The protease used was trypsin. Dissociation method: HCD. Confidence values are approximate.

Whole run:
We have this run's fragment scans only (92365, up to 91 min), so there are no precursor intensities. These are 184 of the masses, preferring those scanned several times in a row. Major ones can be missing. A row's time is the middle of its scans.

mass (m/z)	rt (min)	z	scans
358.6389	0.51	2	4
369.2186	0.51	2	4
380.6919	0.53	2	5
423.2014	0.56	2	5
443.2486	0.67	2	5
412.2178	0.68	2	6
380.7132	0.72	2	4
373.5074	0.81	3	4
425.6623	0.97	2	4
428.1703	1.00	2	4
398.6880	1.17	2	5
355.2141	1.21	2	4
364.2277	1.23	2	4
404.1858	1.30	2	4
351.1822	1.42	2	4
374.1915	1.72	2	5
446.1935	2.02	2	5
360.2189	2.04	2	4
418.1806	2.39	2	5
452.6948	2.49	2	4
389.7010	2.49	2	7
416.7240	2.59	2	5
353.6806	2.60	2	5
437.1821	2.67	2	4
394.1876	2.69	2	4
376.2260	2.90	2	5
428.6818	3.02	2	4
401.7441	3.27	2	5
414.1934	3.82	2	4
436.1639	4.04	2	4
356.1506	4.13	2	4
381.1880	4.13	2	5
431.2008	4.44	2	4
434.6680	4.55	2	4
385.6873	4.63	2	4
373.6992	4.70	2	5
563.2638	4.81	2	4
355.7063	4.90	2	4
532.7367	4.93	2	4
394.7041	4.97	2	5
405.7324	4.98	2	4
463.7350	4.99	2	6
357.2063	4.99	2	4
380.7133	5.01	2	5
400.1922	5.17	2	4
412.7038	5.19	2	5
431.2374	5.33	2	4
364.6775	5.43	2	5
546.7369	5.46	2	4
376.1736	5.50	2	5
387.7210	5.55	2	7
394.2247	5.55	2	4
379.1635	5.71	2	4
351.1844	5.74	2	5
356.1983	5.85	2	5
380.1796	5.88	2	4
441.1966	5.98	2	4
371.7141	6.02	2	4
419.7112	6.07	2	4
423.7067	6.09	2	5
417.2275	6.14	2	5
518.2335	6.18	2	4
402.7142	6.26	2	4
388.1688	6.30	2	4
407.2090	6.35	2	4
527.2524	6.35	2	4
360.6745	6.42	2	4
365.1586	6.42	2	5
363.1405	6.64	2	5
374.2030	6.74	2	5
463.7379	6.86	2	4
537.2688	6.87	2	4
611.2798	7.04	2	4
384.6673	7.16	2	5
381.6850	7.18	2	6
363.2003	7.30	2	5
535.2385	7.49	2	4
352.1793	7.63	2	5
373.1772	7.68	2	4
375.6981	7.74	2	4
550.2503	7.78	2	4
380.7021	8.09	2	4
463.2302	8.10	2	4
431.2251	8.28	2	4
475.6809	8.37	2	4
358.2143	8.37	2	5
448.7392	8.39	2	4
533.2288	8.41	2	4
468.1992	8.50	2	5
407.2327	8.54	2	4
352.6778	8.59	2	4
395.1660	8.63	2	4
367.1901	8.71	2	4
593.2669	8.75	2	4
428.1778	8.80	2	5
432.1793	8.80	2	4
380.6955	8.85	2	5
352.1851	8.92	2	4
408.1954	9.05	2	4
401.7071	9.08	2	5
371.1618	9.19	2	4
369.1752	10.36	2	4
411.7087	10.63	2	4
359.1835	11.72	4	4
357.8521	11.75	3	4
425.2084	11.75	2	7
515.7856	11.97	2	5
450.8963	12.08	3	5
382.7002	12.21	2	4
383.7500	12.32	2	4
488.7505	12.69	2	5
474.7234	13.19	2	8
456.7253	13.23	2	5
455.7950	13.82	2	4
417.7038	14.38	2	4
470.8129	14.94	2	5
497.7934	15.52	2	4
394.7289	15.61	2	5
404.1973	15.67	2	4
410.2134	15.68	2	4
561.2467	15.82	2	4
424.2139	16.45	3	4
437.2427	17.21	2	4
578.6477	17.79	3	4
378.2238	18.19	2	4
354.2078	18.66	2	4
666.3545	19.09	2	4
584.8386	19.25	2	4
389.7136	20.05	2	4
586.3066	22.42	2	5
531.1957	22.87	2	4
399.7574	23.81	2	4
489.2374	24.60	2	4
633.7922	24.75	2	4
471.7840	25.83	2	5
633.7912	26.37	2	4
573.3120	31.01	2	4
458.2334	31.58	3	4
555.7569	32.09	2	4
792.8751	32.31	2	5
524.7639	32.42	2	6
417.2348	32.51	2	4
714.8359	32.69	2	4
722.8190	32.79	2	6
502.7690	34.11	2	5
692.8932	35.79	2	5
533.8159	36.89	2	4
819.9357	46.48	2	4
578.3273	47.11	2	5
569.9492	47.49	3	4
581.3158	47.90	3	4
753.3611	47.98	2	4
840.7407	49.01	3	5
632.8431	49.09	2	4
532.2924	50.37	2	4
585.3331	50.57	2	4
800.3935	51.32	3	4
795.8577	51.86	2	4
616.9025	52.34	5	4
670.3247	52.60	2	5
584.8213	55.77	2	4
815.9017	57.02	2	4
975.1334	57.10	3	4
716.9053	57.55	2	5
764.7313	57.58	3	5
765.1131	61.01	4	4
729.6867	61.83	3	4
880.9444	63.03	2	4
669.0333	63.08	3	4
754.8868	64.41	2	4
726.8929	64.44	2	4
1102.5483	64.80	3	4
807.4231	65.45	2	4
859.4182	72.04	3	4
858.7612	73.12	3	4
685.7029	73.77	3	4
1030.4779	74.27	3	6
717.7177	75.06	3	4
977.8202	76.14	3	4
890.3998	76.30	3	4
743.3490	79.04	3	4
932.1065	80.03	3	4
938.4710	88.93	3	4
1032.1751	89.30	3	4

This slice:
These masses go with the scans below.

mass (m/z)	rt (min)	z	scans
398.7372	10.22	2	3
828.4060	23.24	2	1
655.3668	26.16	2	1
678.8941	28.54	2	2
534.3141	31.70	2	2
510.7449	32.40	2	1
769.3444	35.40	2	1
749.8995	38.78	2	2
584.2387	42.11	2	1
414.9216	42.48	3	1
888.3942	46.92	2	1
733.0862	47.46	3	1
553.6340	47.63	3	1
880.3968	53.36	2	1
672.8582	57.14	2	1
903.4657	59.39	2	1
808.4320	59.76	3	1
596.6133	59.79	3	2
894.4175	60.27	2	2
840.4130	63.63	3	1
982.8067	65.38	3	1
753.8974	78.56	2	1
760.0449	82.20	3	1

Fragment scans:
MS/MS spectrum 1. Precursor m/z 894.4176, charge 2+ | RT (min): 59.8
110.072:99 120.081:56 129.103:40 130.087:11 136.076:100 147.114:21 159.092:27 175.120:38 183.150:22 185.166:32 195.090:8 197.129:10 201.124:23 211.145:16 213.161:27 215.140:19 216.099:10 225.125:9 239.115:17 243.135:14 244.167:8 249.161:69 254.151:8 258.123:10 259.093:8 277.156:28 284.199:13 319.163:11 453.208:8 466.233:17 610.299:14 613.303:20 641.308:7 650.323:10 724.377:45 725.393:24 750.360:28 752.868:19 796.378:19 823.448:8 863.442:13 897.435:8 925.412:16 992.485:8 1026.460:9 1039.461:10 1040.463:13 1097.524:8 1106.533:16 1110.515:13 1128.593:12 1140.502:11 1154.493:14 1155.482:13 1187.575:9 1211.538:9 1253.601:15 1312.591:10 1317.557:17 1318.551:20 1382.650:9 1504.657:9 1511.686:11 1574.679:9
Marked peaks: 147.114 = y1 +K; 319.163 = y3 +GD; 466.233 = y4 +F; 613.303 = y5 +F; 750.360 = y6 +H; 863.442 = y7 +I; 992.485 = y8 +E; 1106.533 = y9 +N; 1253.601 = y10 +F; 1382.650 = y11 +E; 1511.686 = y12 +E; 277.156 = b2 +YL; 129.103 = y1-H2O; 130.087 = y1-NH3; 249.161 = a2; 215.140 = int. LE-CO; 225.125 = int. LE-H2O; 243.135 = int. LE; 259.093 = int. EE; 110.072 = imm(H); 120.081 = imm(F); 136.076 = imm(Y)
ID: YLEEFNEIHFFGDK
Confidence in the match: near certain

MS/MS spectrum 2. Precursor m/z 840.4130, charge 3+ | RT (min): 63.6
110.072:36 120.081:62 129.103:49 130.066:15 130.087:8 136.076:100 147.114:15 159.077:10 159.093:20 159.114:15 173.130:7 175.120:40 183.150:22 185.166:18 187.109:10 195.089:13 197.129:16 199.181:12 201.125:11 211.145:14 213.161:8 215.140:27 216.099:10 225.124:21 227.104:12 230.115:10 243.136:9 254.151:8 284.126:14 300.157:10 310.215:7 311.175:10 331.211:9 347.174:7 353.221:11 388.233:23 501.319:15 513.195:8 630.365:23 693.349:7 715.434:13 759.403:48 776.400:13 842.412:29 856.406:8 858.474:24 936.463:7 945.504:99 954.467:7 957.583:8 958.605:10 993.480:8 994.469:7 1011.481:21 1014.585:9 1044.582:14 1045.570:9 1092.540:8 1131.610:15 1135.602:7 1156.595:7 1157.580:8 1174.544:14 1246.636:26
Marked peaks: 175.120 = y1 +R; 331.211 = y3 +GV; 388.233 = y4 +G; 501.319 = y5 +I; 630.365 = y6 +E; 759.403 = y7 +E; 858.474 = y8 +V; 945.504 = y9 +S; 1044.582 = y10 +V; 1131.610 = y11 +S; 1246.636 = y12 +D; 201.125 = b2 +LS; 954.467 = b9; 1011.481 = b10 +G; 1174.544 = b11 +Y; 311.175 = b3-H2O; 173.130 = a2; 159.114 = int. SV-CO; 187.109 = int. SV; 215.140 = int. EI-CO; 216.099 = int. SQ; 225.124 = int. EI-H2O; 243.136 = int. EI; 300.157 = int. EIG; 513.195 = int. PNADD; 136.076 = imm(Y)
ID: LSQPNADDLGYVDSVSVEEIGGVR
Confidence in the match: near certain

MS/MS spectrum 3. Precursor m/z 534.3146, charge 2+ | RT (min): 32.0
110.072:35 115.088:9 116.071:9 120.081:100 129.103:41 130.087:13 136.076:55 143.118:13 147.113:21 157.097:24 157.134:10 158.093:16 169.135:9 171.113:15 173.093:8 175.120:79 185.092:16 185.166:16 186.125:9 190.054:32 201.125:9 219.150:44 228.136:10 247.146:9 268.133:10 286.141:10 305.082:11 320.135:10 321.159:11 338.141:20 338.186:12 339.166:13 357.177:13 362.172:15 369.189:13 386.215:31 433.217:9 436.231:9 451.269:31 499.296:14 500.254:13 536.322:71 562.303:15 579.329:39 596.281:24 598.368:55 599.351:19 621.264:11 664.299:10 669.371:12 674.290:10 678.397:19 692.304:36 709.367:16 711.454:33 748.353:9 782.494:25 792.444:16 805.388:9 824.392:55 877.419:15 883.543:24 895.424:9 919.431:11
Marked peaks: 175.120 = y1 +R; 386.215 = y3 +PN; 499.296 = y4 +I; 598.368 = y5 +V; 711.454 = y6 +I; 782.494 = y7 +A; 883.543 = y8 +T; 185.092 = b2 +SP; 286.141 = b3 +T; 357.177 = b4 +A; 158.093 = y1-NH3; 369.189 = y3-NH3; 268.133 = b3-H2O; 339.166 = b4-H2O; 157.097 = a2
ID: SPTAIVIPNR
Confidence in the match: near certain

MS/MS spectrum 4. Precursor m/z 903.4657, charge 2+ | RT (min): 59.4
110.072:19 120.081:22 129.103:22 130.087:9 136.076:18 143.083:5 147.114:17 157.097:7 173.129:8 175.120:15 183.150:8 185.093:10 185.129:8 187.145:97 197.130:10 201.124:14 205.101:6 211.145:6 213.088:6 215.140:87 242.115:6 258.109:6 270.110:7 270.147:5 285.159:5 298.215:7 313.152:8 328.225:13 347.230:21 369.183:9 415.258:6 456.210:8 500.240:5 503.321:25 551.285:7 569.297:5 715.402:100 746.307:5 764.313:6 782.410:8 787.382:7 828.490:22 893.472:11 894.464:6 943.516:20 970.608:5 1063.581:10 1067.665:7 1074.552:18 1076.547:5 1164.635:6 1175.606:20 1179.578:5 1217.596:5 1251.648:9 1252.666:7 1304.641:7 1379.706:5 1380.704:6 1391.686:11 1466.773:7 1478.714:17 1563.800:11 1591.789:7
Marked peaks: 147.114 = y1 +K; 347.230 = y3 +SI; 503.321 = y5 +GV; 715.402 = y7 +PD; 828.490 = y8 +I; 943.516 = y9 +D; 1074.552 = y10 +M; 1175.606 = y11 +T; 1304.641 = y12 +E; 1391.686 = y13 +S; 1478.714 = y14 +S; 1591.789 = y15 +L; 215.140 = b2 +TI; 328.225 = b3 +L; 415.258 = b4 +S; 129.103 = y1-H2O; 130.087 = y1-NH3; 197.130 = b2-H2O; 187.145 = a2; 894.464 = prec-H2O^2+; 157.097 = int. GV; 173.129 = int. LS-CO; 183.150 = int. IP-CO; 185.093 = int. PD-CO; 201.124 = int. LS; 211.145 = int. IP; 213.088 = int. PD; 270.110 = int. PDG; 456.210 = int. PDGVS; 569.297 = int. PDGVSI
ID: TILSSETMDIPDGVSIK
Confidence in the match: near certain
Likely co-fragmented peptide: AAVPSGASTGIYEALELR/2 at m/z 902.97, with 143.083 = b2; 175.120 = y1; 893.472 = y7; 1063.581 = y9; 1164.635 = y10; 1563.800 = y15

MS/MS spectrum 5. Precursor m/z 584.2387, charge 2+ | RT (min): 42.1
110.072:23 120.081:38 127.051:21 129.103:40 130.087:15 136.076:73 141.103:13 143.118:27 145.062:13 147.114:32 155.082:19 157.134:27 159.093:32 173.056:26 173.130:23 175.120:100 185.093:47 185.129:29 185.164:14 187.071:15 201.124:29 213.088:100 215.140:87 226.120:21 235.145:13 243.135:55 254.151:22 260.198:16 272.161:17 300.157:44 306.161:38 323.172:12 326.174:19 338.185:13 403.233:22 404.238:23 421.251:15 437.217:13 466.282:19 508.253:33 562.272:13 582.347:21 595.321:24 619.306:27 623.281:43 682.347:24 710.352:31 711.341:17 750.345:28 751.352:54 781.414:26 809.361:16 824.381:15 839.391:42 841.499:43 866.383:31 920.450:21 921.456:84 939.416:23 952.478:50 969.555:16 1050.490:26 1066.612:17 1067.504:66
Marked peaks: 175.120 = y1 +R; 437.217 = y3 +FD; 508.253 = y4 +A; 623.281 = y5 +D; 809.361 = y6 +W; 866.383 = y7 +G; 173.056 = b2 +GD; 145.062 = a2; 120.081 = imm(F); 159.093 = imm(W)
ID: GDEGWDAFDR
Confidence in the match: near certain

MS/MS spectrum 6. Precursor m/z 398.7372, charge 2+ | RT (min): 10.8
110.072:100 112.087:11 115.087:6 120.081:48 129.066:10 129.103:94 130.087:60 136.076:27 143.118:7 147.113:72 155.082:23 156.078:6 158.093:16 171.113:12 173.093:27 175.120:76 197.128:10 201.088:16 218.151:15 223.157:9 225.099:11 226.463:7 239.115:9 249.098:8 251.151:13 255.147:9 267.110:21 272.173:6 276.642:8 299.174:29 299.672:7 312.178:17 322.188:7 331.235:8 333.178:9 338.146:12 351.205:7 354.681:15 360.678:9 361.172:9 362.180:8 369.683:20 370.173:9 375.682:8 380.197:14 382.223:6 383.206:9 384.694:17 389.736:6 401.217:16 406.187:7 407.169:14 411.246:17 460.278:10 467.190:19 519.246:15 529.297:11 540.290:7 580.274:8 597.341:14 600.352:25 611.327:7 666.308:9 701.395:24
Marked peaks: 147.113 = y1 +K; 331.235 = y3 +AL; 460.278 = y4 +E; 597.341 = y5 +H; 299.174 = y5^2+; 129.103 = y1-H2O; 130.087 = y1-NH3; 389.736 = prec-H2O^2+; 338.146 = int. AHE; 110.072 = imm(H)
ID: KAHEALK
Confidence in the match: long shot
Close rivals: KAHLEAK - long shot

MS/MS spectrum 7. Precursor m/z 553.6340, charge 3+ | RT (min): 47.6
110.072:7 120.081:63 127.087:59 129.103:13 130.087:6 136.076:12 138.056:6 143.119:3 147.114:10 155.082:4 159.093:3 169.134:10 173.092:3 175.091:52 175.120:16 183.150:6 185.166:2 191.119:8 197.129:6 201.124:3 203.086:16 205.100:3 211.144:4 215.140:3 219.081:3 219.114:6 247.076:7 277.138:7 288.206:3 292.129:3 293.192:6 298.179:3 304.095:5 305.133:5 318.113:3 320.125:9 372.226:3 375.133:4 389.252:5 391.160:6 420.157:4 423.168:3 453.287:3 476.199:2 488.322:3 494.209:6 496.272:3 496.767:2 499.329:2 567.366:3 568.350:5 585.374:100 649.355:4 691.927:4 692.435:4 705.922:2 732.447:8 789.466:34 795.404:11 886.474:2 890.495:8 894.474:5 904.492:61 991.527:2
Marked peaks: no assignments
ID: no reliable match
Several fragments fit a peptide of similar m/z: AMDGFPVTIR/2 at m/z 553.79, with 175.120 = y1; 203.086 = b2; 318.113 = b3; 375.133 = b4; 389.252 = y3; 488.322 = y4; 585.374 = y5; 789.466 = y7; 904.492 = y8

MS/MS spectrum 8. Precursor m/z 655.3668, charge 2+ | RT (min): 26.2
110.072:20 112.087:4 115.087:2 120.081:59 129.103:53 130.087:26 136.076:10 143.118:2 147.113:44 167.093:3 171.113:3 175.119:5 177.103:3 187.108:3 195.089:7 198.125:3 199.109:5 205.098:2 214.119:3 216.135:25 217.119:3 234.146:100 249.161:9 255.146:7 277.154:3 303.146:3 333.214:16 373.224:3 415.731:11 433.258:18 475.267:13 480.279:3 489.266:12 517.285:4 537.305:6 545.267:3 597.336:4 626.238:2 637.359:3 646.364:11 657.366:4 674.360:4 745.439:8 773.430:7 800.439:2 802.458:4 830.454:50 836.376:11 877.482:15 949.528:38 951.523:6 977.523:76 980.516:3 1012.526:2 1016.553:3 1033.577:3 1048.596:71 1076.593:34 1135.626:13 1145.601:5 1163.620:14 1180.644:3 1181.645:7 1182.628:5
Marked peaks: 147.113 = y1 +K; 234.146 = y2 +S; 333.214 = y3 +V; 480.279 = y4 +F; 537.305 = y5 +G; 877.482 = y9; 1033.577 = y10 +R; 277.154 = b2 +LY; 433.258 = b3 +R; 674.360 = b6 +PGS; 773.430 = b7 +V; 830.454 = b8 +G; 415.731 = b8^2+; 977.523 = b9 +F; 489.266 = b9^2+; 1076.593 = b10 +V; 1163.620 = b11 +S; 129.103 = y1-H2O; 130.087 = y1-NH3; 216.135 = y2-H2O; 217.119 = y2-NH3; 1016.553 = y10-NH3; 249.161 = a2; 745.439 = a7; 802.458 = a8; 949.528 = a9; 1048.596 = a10; 1135.626 = a11; 646.364 = prec-H2O^2+; 177.103 = int. GF-CO; 187.108 = int. SV; 205.098 = int. GF; 112.087 = imm(R-NH3); 120.081 = imm(F); 136.076 = imm(Y)
ID: LYRPGSVGFVSK
Confidence in the match: near certain

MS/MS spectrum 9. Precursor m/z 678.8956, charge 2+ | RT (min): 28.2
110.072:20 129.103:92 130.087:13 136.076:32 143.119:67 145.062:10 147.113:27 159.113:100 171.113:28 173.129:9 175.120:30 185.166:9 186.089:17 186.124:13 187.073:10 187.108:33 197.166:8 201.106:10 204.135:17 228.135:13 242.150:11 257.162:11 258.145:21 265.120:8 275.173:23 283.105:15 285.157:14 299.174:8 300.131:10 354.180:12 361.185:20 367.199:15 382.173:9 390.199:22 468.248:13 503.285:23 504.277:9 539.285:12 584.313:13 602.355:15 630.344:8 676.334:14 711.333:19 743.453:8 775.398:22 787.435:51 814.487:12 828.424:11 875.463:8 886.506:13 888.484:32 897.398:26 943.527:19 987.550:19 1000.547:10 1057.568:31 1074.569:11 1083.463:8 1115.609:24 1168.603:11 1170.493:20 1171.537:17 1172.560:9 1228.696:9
Marked peaks: 175.120 = y1 +R; 361.185 = y3 +GE; 676.334 = y6 +VTD; 775.398 = y7 +V; 888.484 = y8 +I; 987.550 = y9 +V; 1115.609 = y10 +Q; 1228.696 = y11 +I
ID: KIQVIVVTDGER
Confidence in the match: very likely

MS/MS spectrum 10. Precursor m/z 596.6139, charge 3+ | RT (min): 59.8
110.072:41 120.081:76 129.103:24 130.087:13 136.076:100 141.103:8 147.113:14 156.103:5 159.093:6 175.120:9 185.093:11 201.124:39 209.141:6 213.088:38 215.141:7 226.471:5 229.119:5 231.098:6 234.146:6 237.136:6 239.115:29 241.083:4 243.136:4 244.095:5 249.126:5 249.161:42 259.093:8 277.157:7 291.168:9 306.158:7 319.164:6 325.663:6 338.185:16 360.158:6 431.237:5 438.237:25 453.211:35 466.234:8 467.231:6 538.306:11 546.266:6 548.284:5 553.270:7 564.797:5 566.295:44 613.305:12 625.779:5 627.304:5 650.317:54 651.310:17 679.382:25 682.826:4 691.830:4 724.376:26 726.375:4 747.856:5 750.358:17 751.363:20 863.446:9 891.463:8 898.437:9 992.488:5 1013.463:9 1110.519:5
The same neutral mass as scan 1, at another charge and at about the same time. Shared peaks include that scan's b2, y1, y3, y4, y5, y6, y7 and y8.
Marked peaks: 147.113 = y1 +K; 319.164 = y3 +GD; 466.234 = y4 +F; 613.305 = y5 +F; 750.358 = y6 +H; 863.446 = y7 +I; 992.488 = y8 +E; 627.304 = y10^2+ +FN; 691.830 = y11^2+ +E; 277.157 = b2 +YL; 129.103 = y1-H2O; 130.087 = y1-NH3; 682.826 = y11-H2O^2+; 249.161 = a2; 110.072 = imm(H); 120.081 = imm(F); 136.076 = imm(Y)
ID: YLEEFNEIHFFGDK
Confidence in the match: near certain

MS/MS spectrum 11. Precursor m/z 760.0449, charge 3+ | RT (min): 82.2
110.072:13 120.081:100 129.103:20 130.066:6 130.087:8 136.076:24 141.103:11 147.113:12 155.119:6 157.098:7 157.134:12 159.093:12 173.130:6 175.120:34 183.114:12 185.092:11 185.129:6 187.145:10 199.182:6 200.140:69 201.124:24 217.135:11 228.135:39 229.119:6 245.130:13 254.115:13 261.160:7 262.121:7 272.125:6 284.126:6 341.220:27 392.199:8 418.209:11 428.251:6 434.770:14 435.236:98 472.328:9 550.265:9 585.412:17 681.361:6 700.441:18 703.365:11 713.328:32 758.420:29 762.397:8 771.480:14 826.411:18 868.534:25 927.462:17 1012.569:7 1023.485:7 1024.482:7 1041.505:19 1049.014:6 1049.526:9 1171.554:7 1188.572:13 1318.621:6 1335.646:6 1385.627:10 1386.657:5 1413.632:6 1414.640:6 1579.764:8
Marked peaks: 175.120 = y1 +R; 435.236 = y3 +PY; 550.265 = y4 +D; 713.328 = y5 +Y; 826.411 = y6 +L; 927.462 = y7 +T; 1041.505 = y8 +N; 1188.572 = y9 +F; 1335.646 = y10 +F; 1579.764 = y12 +PF; 228.135 = b2 +NL; 341.220 = b3 +L; 428.251 = b4 +S; 418.209 = y3-NH3; 1023.485 = y8-H2O; 1024.482 = y8-NH3; 1171.554 = y9-NH3; 1318.621 = y10-NH3; 681.361 = b7-H2O; 200.140 = a2; 157.098 = int. SP-CO; 173.130 = int. LS-CO; 183.114 = int. LS-H2O; 185.092 = int. SP; 201.124 = int. LS; 217.135 = int. PF-CO; 245.130 = int. PF; 254.115 = int. SPS-H2O; 262.121 = int. FN; 272.125 = int. SPS; 392.199 = int. PFF; 120.081 = imm(F); 136.076 = imm(Y)
ID: NLLSPSSPFFFNTLYDPYR
Confidence in the match: near certain

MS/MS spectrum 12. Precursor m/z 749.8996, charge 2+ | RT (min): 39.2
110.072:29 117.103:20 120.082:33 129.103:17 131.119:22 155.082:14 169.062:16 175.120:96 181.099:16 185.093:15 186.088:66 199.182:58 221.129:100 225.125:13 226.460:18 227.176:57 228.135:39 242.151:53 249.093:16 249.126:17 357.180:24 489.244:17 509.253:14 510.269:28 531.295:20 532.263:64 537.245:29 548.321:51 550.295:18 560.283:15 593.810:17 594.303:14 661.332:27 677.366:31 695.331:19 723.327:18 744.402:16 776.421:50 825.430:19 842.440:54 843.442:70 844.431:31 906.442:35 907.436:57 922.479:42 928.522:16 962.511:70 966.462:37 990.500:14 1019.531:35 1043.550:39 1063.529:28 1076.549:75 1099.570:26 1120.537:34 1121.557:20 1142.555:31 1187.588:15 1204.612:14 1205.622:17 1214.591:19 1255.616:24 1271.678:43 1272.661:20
Marked peaks: 175.120 = y1 +R; 744.402 = y6; 928.522 = y8 +AL; 1043.550 = y9 +D; 228.135 = b2 +VQ; 357.180 = b3 +E
ID: VQEVDALQQAELR
Confidence in the match: very likely

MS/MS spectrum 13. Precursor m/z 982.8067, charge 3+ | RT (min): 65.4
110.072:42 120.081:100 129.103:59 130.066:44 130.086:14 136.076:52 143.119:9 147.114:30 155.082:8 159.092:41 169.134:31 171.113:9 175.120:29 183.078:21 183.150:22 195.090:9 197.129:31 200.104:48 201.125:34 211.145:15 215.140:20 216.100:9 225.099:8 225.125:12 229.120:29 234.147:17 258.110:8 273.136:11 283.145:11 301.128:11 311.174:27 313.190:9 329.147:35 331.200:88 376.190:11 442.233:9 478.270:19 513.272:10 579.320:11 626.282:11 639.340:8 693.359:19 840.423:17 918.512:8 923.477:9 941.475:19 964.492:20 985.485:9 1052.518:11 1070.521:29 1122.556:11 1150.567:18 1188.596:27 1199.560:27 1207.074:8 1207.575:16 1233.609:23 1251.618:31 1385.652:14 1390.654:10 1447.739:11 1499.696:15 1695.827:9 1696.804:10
Marked peaks: 147.114 = y1 +K; 234.147 = y2 +S; 331.200 = y3 +P; 478.270 = y4 +F; 579.320 = y5 +T; 693.359 = y6 +N; 840.423 = y7 +F; 941.475 = y8 +T; 1070.521 = y9 +E; 1199.560 = y10 +E; 1385.652 = y11 +W; 1499.696 = y12 +N; 1695.827 = y14 +PV; 200.104 = b2 +AQ; 329.147 = b3 +E; 442.233 = b4 +I; 513.272 = b5 +A; 964.492 = b9; 1150.567 = b10 +W; 1251.618 = b11 +T; 1447.739 = b13 +PV; 129.103 = y1-H2O; 130.086 = y1-NH3; 313.190 = y3-H2O; 923.477 = y8-H2O; 1052.518 = y9-H2O; 183.078 = b2-NH3; 1233.609 = b11-H2O; 169.134 = int. PV-CO; 197.129 = int. PV; 201.125 = int. IS; 216.100 = int. NT; 225.099 = int. SH; 258.110 = int. QE; 311.174 = int. PVN; 110.072 = imm(H); 120.081 = imm(F); 159.092 = imm(W)
ID: AQEIAISHNWTPVNWEETFNTFPSK
Confidence in the match: near certain

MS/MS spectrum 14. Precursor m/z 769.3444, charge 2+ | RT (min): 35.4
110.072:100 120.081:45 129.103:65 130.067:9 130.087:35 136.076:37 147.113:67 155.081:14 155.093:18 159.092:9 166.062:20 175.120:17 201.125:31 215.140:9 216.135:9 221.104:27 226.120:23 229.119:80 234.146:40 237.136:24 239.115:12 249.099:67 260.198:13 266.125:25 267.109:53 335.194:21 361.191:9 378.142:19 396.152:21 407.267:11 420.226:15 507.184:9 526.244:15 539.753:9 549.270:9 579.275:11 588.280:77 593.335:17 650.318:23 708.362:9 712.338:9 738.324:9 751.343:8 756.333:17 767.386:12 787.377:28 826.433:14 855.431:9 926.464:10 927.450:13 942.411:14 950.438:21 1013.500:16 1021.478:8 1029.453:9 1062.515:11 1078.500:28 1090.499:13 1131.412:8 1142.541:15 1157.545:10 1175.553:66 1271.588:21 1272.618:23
Marked peaks: 147.113 = y1 +K; 260.198 = y2 +I; 407.267 = y3 +F; 593.335 = y5 +GE; 708.362 = y6 +D; 855.431 = y7 +F; 926.464 = y8 +A; 1013.500 = y9 +S; 1142.541 = y10 +E; 1271.588 = y11 +E; 267.109 = b2 +EH; 396.152 = b3 +E; 1131.412 = b10; 129.103 = y1-H2O; 130.087 = y1-NH3; 249.099 = b2-H2O; 378.142 = b3-H2O; 507.184 = b4-H2O; 239.115 = a2; 110.072 = imm(H); 120.081 = imm(F)
ID: EHEESAFDGEFIK
Confidence in the match: near certain

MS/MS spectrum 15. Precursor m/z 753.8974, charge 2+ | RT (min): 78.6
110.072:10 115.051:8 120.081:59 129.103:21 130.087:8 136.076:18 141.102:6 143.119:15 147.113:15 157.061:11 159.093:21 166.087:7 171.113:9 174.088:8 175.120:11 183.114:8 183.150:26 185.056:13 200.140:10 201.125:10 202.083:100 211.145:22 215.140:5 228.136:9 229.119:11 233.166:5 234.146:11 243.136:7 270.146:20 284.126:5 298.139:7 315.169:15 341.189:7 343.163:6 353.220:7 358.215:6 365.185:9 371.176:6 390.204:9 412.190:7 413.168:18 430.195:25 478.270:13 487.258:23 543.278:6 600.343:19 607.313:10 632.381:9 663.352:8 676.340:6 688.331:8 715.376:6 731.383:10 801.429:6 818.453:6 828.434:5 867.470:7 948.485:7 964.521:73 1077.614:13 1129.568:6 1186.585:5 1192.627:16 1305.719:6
Marked peaks: 147.113 = y1 +K; 234.146 = y2 +S; 365.185 = y3 +M; 478.270 = y4 +L; 607.313 = y5 +E; 867.470 = y7 +LF; 964.521 = y8 +P; 1077.614 = y9 +L; 1192.627 = y10 +D; 1305.719 = y11 +L; 202.083 = b2 +SN; 315.169 = b3 +L; 430.195 = b4 +D; 543.278 = b5 +L; 129.103 = y1-H2O; 130.087 = y1-NH3; 185.056 = b2-NH3; 298.139 = b3-NH3; 412.190 = b4-H2O; 413.168 = b4-NH3; 174.088 = a2; 183.150 = int. LP-CO; 200.140 = int. NL-CO; 201.125 = int. LD-CO; 211.145 = int. LP; 215.140 = int. EL-CO; 228.136 = int. NL; 229.119 = int. LD; 243.136 = int. EL; 343.163 = int. NLD; 358.215 = int. PLF; 390.204 = int. LFE; 487.258 = int. PLFE; 600.343 = int. PLFEL; 731.383 = int. PLFELM; 120.081 = imm(F)
ID: SNLDLPLFELMSK
Confidence in the match: near certain

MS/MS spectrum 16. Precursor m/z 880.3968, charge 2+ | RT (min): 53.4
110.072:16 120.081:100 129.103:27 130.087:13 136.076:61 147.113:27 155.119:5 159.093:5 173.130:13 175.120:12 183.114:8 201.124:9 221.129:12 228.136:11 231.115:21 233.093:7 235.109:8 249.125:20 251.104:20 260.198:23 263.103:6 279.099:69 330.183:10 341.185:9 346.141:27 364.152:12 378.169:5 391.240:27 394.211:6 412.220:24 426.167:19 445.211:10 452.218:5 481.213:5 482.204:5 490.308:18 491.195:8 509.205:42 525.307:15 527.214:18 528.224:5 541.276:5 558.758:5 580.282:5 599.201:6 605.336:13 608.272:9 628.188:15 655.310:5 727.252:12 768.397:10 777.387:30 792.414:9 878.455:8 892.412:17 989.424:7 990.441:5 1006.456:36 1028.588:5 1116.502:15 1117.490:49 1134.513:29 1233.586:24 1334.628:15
Marked peaks: 147.113 = y1 +K; 260.198 = y2 +L; 391.240 = y3 +M; 490.308 = y4 +V; 605.336 = y5 +D; 777.387 = y7 +GD; 892.412 = y8 +D; 1006.456 = y9 +N; 1134.513 = y10 +Q; 1233.586 = y11 +V; 1334.628 = y12 +T; 279.099 = b2 +YD; 426.167 = b3 +F; 527.214 = b4 +T; 129.103 = y1-H2O; 130.087 = y1-NH3; 989.424 = y9-NH3; 1116.502 = y10-H2O; 1117.490 = y10-NH3; 558.758 = y10-H2O^2+; 509.205 = b4-H2O; 608.272 = b5-H2O; 251.104 = a2; 173.130 = int. TV-CO; 183.114 = int. TV-H2O; 201.124 = int. TV; 221.129 = int. FT-CO; 228.136 = int. VQ; 231.115 = int. VM; 235.109 = int. DF-CO; 249.125 = int. FT; 263.103 = int. DF; 346.141 = int. DFT-H2O; 364.152 = int. DFT; 120.081 = imm(F); 136.076 = imm(Y)
ID: YDFTVQNDGDDVMLK
Confidence in the match: near certain

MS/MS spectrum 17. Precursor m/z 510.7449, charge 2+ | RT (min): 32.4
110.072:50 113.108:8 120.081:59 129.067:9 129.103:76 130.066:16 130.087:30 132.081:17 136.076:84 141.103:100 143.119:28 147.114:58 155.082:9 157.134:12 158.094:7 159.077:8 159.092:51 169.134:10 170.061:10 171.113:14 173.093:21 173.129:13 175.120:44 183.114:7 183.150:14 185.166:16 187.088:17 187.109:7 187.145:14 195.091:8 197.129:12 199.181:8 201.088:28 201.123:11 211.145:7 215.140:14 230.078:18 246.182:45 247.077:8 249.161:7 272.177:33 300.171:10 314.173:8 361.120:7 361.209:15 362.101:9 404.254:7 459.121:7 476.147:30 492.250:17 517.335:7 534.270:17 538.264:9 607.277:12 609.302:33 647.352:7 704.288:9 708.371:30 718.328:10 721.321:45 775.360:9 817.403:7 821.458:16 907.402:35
Marked peaks: 147.114 = y1 +K; 246.182 = y2 +V; 361.209 = y3 +D; 492.250 = y4 +M; 607.277 = y5 +D; 721.321 = y6 +N; 907.402 = y7 +W; 300.171 = b2 +IW; 129.103 = y1-H2O; 130.087 = y1-NH3; 704.288 = y6-NH3; 272.177 = a2; 361.120 = int. NDM; 362.101 = int. DMD; 476.147 = int. NDMD; 159.092 = imm(W)
ID: IWNDMDVK
Confidence in the match: near certain
Likely co-fragmented peptide: YRVDIAYFGHVHNYER/4 at m/z 510.50, with 175.120 = y1; 534.270 = b4; 647.352 = b5; 718.328 = y5; 817.403 = y6

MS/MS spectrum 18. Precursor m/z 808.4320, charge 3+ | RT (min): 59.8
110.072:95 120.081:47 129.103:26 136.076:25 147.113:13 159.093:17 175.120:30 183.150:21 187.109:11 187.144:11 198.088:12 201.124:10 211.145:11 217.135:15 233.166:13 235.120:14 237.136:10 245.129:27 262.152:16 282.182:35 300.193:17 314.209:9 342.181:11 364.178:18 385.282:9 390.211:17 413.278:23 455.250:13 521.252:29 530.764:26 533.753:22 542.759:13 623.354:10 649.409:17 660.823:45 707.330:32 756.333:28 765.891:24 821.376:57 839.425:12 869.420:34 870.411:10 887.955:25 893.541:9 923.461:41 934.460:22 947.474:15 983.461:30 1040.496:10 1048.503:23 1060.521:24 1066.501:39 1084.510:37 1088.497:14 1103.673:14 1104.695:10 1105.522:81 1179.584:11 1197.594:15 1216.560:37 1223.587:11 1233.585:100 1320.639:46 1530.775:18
Marked peaks: 175.120 = y1 +R; 262.152 = y2 +S; 623.354 = y5 +FLT; 923.461 = y8 +DNA; 1060.521 = y9 +H; 530.764 = y9^2+; 1223.587 = y10 +Y; 1320.639 = y11 +P; 660.823 = y11^2+; 1530.775 = y13 +PL; 765.891 = y13^2+; 839.425 = y14^2+ +F; 887.955 = y15^2+ +P; 187.109 = b2 +VS; 300.193 = b3 +L; 413.278 = b4 +L; 649.409 = b6 +VH; 1103.673 = b10; 947.474 = y16-H2O^2+; 282.182 = b3-H2O; 385.282 = a4; 183.150 = int. PL-CO; 201.124 = int. SL; 211.145 = int. PL; 217.135 = int. PF-CO; 235.120 = int. HP; 237.136 = int. VH; 245.129 = int. PF; 314.209 = int. SLL; 342.181 = int. PFP; 110.072 = imm(H); 120.081 = imm(F); 136.076 = imm(Y)
ID: VSLLVHPFPLPYHDNAFLTSR
Confidence in the match: near certain

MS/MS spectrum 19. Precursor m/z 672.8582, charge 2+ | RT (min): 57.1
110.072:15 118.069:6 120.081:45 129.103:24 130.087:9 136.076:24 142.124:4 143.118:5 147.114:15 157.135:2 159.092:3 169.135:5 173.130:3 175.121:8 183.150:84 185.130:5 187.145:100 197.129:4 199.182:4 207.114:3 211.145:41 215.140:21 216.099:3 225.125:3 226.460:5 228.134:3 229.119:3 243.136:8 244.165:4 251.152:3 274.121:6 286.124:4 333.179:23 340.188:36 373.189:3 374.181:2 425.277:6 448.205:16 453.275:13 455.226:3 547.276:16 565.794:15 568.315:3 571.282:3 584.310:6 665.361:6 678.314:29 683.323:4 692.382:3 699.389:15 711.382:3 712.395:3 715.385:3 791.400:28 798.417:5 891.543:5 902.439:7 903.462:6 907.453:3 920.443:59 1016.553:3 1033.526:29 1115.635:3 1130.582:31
Marked peaks: 147.114 = y1 +K; 333.179 = y3 +GE; 448.205 = y4 +D; 547.276 = y5 +V; 678.314 = y6 +M; 791.400 = y7 +I; 920.443 = y8 +E; 1033.526 = y9 +L; 1130.582 = y10 +P; 565.794 = y10^2+; 215.140 = b2 +TI; 425.277 = b4 +PL; 129.103 = y1-H2O; 130.087 = y1-NH3; 902.439 = y8-H2O; 197.129 = b2-H2O; 187.145 = a2; 183.150 = int. IP-CO; 211.145 = int. IP; 225.125 = int. LE-H2O; 243.136 = int. LE; 340.188 = int. PLE; 453.275 = int. IPLE; 584.310 = int. PLEIM
ID: TIPLEIMVDGEK
Confidence in the match: near certain

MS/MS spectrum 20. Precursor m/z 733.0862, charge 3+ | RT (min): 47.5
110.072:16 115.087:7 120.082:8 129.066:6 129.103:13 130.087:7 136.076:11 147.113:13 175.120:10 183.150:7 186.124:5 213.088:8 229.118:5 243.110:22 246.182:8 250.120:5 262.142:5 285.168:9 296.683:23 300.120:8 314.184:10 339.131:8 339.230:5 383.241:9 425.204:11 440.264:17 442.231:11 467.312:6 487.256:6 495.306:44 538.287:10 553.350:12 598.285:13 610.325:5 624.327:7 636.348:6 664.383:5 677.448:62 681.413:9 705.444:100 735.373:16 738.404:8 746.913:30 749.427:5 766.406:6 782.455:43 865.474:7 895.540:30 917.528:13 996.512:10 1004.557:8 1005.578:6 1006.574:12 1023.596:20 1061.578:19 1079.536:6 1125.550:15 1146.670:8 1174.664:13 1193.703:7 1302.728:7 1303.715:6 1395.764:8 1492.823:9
Marked peaks: 147.113 = y1 +K; 246.182 = y2 +V; 383.241 = y3 +H; 440.264 = y4 +G; 553.350 = y5 +L; 681.413 = y6 +Q; 782.455 = y7 +T; 895.540 = y8 +I; 1023.596 = y9 +Q; 1193.703 = y11 +GL; 1395.764 = y13 +N(deam)S; 1492.823 = y14 +P; 746.913 = y14^2+; 129.066 = b2 +AG; 285.168 = b3 +R; 495.306 = b5 +PI; 296.683 = b6^2+ +P; 705.444 = b7 +I; 917.528 = b9 +PN(deam); 1004.557 = b10 +S; 1061.578 = b11 +G; 1174.664 = b12 +L; 1302.728 = b13 +Q; 129.103 = y1-H2O; 130.087 = y1-NH3; 664.383 = y6-NH3; 1006.574 = y9-NH3; 738.404 = y14-NH3^2+; 467.312 = a5; 677.448 = a7; 1146.670 = a12; 213.088 = int. PN(deam); 300.120 = int. PN(deam)S; 598.285 = int. PN(deam)SGLQ; 110.072 = imm(H)
ID: AGRPIPIPN(deam)SGLQITQLGHVK
Confidence in the match: near certain

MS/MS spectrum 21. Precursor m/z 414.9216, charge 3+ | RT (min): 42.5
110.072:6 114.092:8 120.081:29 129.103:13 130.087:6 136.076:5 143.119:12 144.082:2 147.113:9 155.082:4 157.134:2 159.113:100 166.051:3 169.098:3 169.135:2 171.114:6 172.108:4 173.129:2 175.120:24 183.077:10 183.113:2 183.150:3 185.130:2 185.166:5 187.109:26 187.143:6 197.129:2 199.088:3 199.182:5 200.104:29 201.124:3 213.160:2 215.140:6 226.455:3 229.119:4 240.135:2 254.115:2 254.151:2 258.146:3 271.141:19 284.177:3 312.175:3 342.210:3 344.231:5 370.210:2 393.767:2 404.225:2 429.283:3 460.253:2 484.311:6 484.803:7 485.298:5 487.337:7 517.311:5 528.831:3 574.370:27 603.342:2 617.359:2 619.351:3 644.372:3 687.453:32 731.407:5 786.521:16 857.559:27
Marked peaks: 175.120 = y1 +R; 487.337 = y4 +ALK; 574.370 = y5 +S; 687.453 = y6 +L; 344.231 = y6^2+; 786.521 = y7 +V; 393.767 = y7^2+; 857.559 = y8 +A; 429.283 = y8^2+; 528.831 = y10^2+ +AQ; 187.109 = b2 +SV; 258.146 = b3 +A; 484.311 = y9-H2O^2+; 484.803 = y9-NH3^2+; 169.098 = b2-H2O; 240.135 = b3-H2O; 159.113 = a2; 143.119 = int. VA-CO; 157.134 = int. AL-CO; 171.114 = int. VA; 172.108 = int. AQ-CO; 173.129 = int. LS-CO; 183.113 = int. LS-H2O; 185.130 = int. AL; 185.166 = int. VL-CO; 200.104 = int. AQ; 201.124 = int. LS; 213.160 = int. VL; 271.141 = int. AQA; 370.210 = int. VAQA
ID: SVAQAVLSALKR
Confidence in the match: near certain

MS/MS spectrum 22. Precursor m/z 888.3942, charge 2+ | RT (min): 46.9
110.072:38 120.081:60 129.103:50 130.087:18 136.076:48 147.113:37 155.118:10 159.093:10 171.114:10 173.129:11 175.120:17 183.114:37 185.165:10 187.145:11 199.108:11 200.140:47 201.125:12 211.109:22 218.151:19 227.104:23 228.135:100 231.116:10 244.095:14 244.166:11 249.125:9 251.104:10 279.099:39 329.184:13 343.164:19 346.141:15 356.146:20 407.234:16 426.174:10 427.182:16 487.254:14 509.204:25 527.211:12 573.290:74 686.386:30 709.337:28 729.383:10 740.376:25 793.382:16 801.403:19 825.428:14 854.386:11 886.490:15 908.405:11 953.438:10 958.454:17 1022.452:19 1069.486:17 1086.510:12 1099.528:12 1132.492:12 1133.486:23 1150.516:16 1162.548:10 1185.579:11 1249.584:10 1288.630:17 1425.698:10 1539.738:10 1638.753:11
Against scan 16, this peptide measures about 15.99 Da heavier. Recurring here: that scan's b2, b3, b4 and y1. Shifted by that mass: scan 16's y3 to 407.234, y7 to 793.382, y8 to 908.405, y9 to 1022.452, y10 to 1150.516.
Marked peaks: 147.113 = y1 +K; 407.234 = y3 +M(ox)L; 793.382 = y7; 908.405 = y8 +D; 1022.452 = y9 +N; 1150.516 = y10 +Q; 1249.584 = y11 +V; 279.099 = b2 +YD; 426.174 = b3 +F; 527.211 = b4 +T; 129.103 = y1-H2O; 130.087 = y1-NH3; 729.383 = y7-CH4SO; 958.454 = y9-CH4SO; 1086.510 = y10-CH4SO; 1132.492 = y10-H2O; 1133.486 = y10-NH3; 1185.579 = y11-CH4SO; 509.204 = b4-H2O; 251.104 = a2; 329.184 = int. TVQ; 120.081 = imm(F); 136.076 = imm(Y)
ID: YDFTVQNDGDDVM(ox)LK
Confidence in the match: near certain

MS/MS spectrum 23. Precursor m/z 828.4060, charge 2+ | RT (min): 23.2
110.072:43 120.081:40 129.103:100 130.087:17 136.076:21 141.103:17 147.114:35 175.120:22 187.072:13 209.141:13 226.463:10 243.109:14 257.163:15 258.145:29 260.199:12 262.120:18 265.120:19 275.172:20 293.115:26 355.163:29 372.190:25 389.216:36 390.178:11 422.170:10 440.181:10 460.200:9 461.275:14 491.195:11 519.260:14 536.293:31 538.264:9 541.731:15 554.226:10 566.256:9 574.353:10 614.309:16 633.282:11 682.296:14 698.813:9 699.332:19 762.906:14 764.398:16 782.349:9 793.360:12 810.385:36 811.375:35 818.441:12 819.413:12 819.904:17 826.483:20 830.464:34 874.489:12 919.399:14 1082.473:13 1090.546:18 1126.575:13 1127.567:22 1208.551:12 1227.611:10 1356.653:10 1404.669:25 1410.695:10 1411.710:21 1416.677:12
Marked peaks: 147.114 = y1 +K; 260.199 = y2 +L; 461.275 = y4 +SN; 574.353 = y5 +L; 874.489 = y7 +HY; 1090.546 = y9 +SE; 1227.611 = y10 +H; 614.309 = y10^2+; 1356.653 = y11 +E; 187.072 = b2 +GE; 566.256 = b5 +IEH; 919.399 = b8 +SEH; 460.200 = b8^2+; 1082.473 = b9 +Y; 541.731 = b9^2+; 698.813 = b12^2+ +LSN; 129.103 = y1-H2O; 130.087 = y1-NH3; 538.264 = a5; 819.413 = prec-H2O^2+; 819.904 = prec-NH3^2+; 110.072 = imm(H); 136.076 = imm(Y)
ID: GEIEHSEHYLSNLK
Confidence in the match: near certain

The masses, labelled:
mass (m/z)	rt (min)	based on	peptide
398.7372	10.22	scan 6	KAHEALK (only a guess)
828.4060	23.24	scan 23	GEIEHSEHYLSNLK
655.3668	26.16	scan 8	LYRPGSVGFVSK
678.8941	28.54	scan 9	KIQVIVVTDGER
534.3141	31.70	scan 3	SPTAIVIPNR
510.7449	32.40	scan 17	IWNDMDVK
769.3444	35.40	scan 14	EHEESAFDGEFIK
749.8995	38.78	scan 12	VQEVDALQQAELR
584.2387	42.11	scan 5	GDEGWDAFDR
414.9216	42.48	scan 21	SVAQAVLSALKR
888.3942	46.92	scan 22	YDFTVQNDGDDVM(ox)LK
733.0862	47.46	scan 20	AGRPIPIPN(deam)SGLQITQLGHVK
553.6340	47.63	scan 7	unlabelled
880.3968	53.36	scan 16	YDFTVQNDGDDVMLK
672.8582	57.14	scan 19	TIPLEIMVDGEK
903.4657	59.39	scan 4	TILSSETMDIPDGVSIK
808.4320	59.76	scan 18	VSLLVHPFPLPYHDNAFLTSR
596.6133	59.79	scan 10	YLEEFNEIHFFGDK
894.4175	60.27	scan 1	YLEEFNEIHFFGDK
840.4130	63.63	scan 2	LSQPNADDLGYVDSVSVEEIGGVR
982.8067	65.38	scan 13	AQEIAISHNWTPVNWEETFNTFPSK
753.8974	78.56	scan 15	SNLDLPLFELMSK
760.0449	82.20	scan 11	NLLSPSSPFFFNTLYDPYR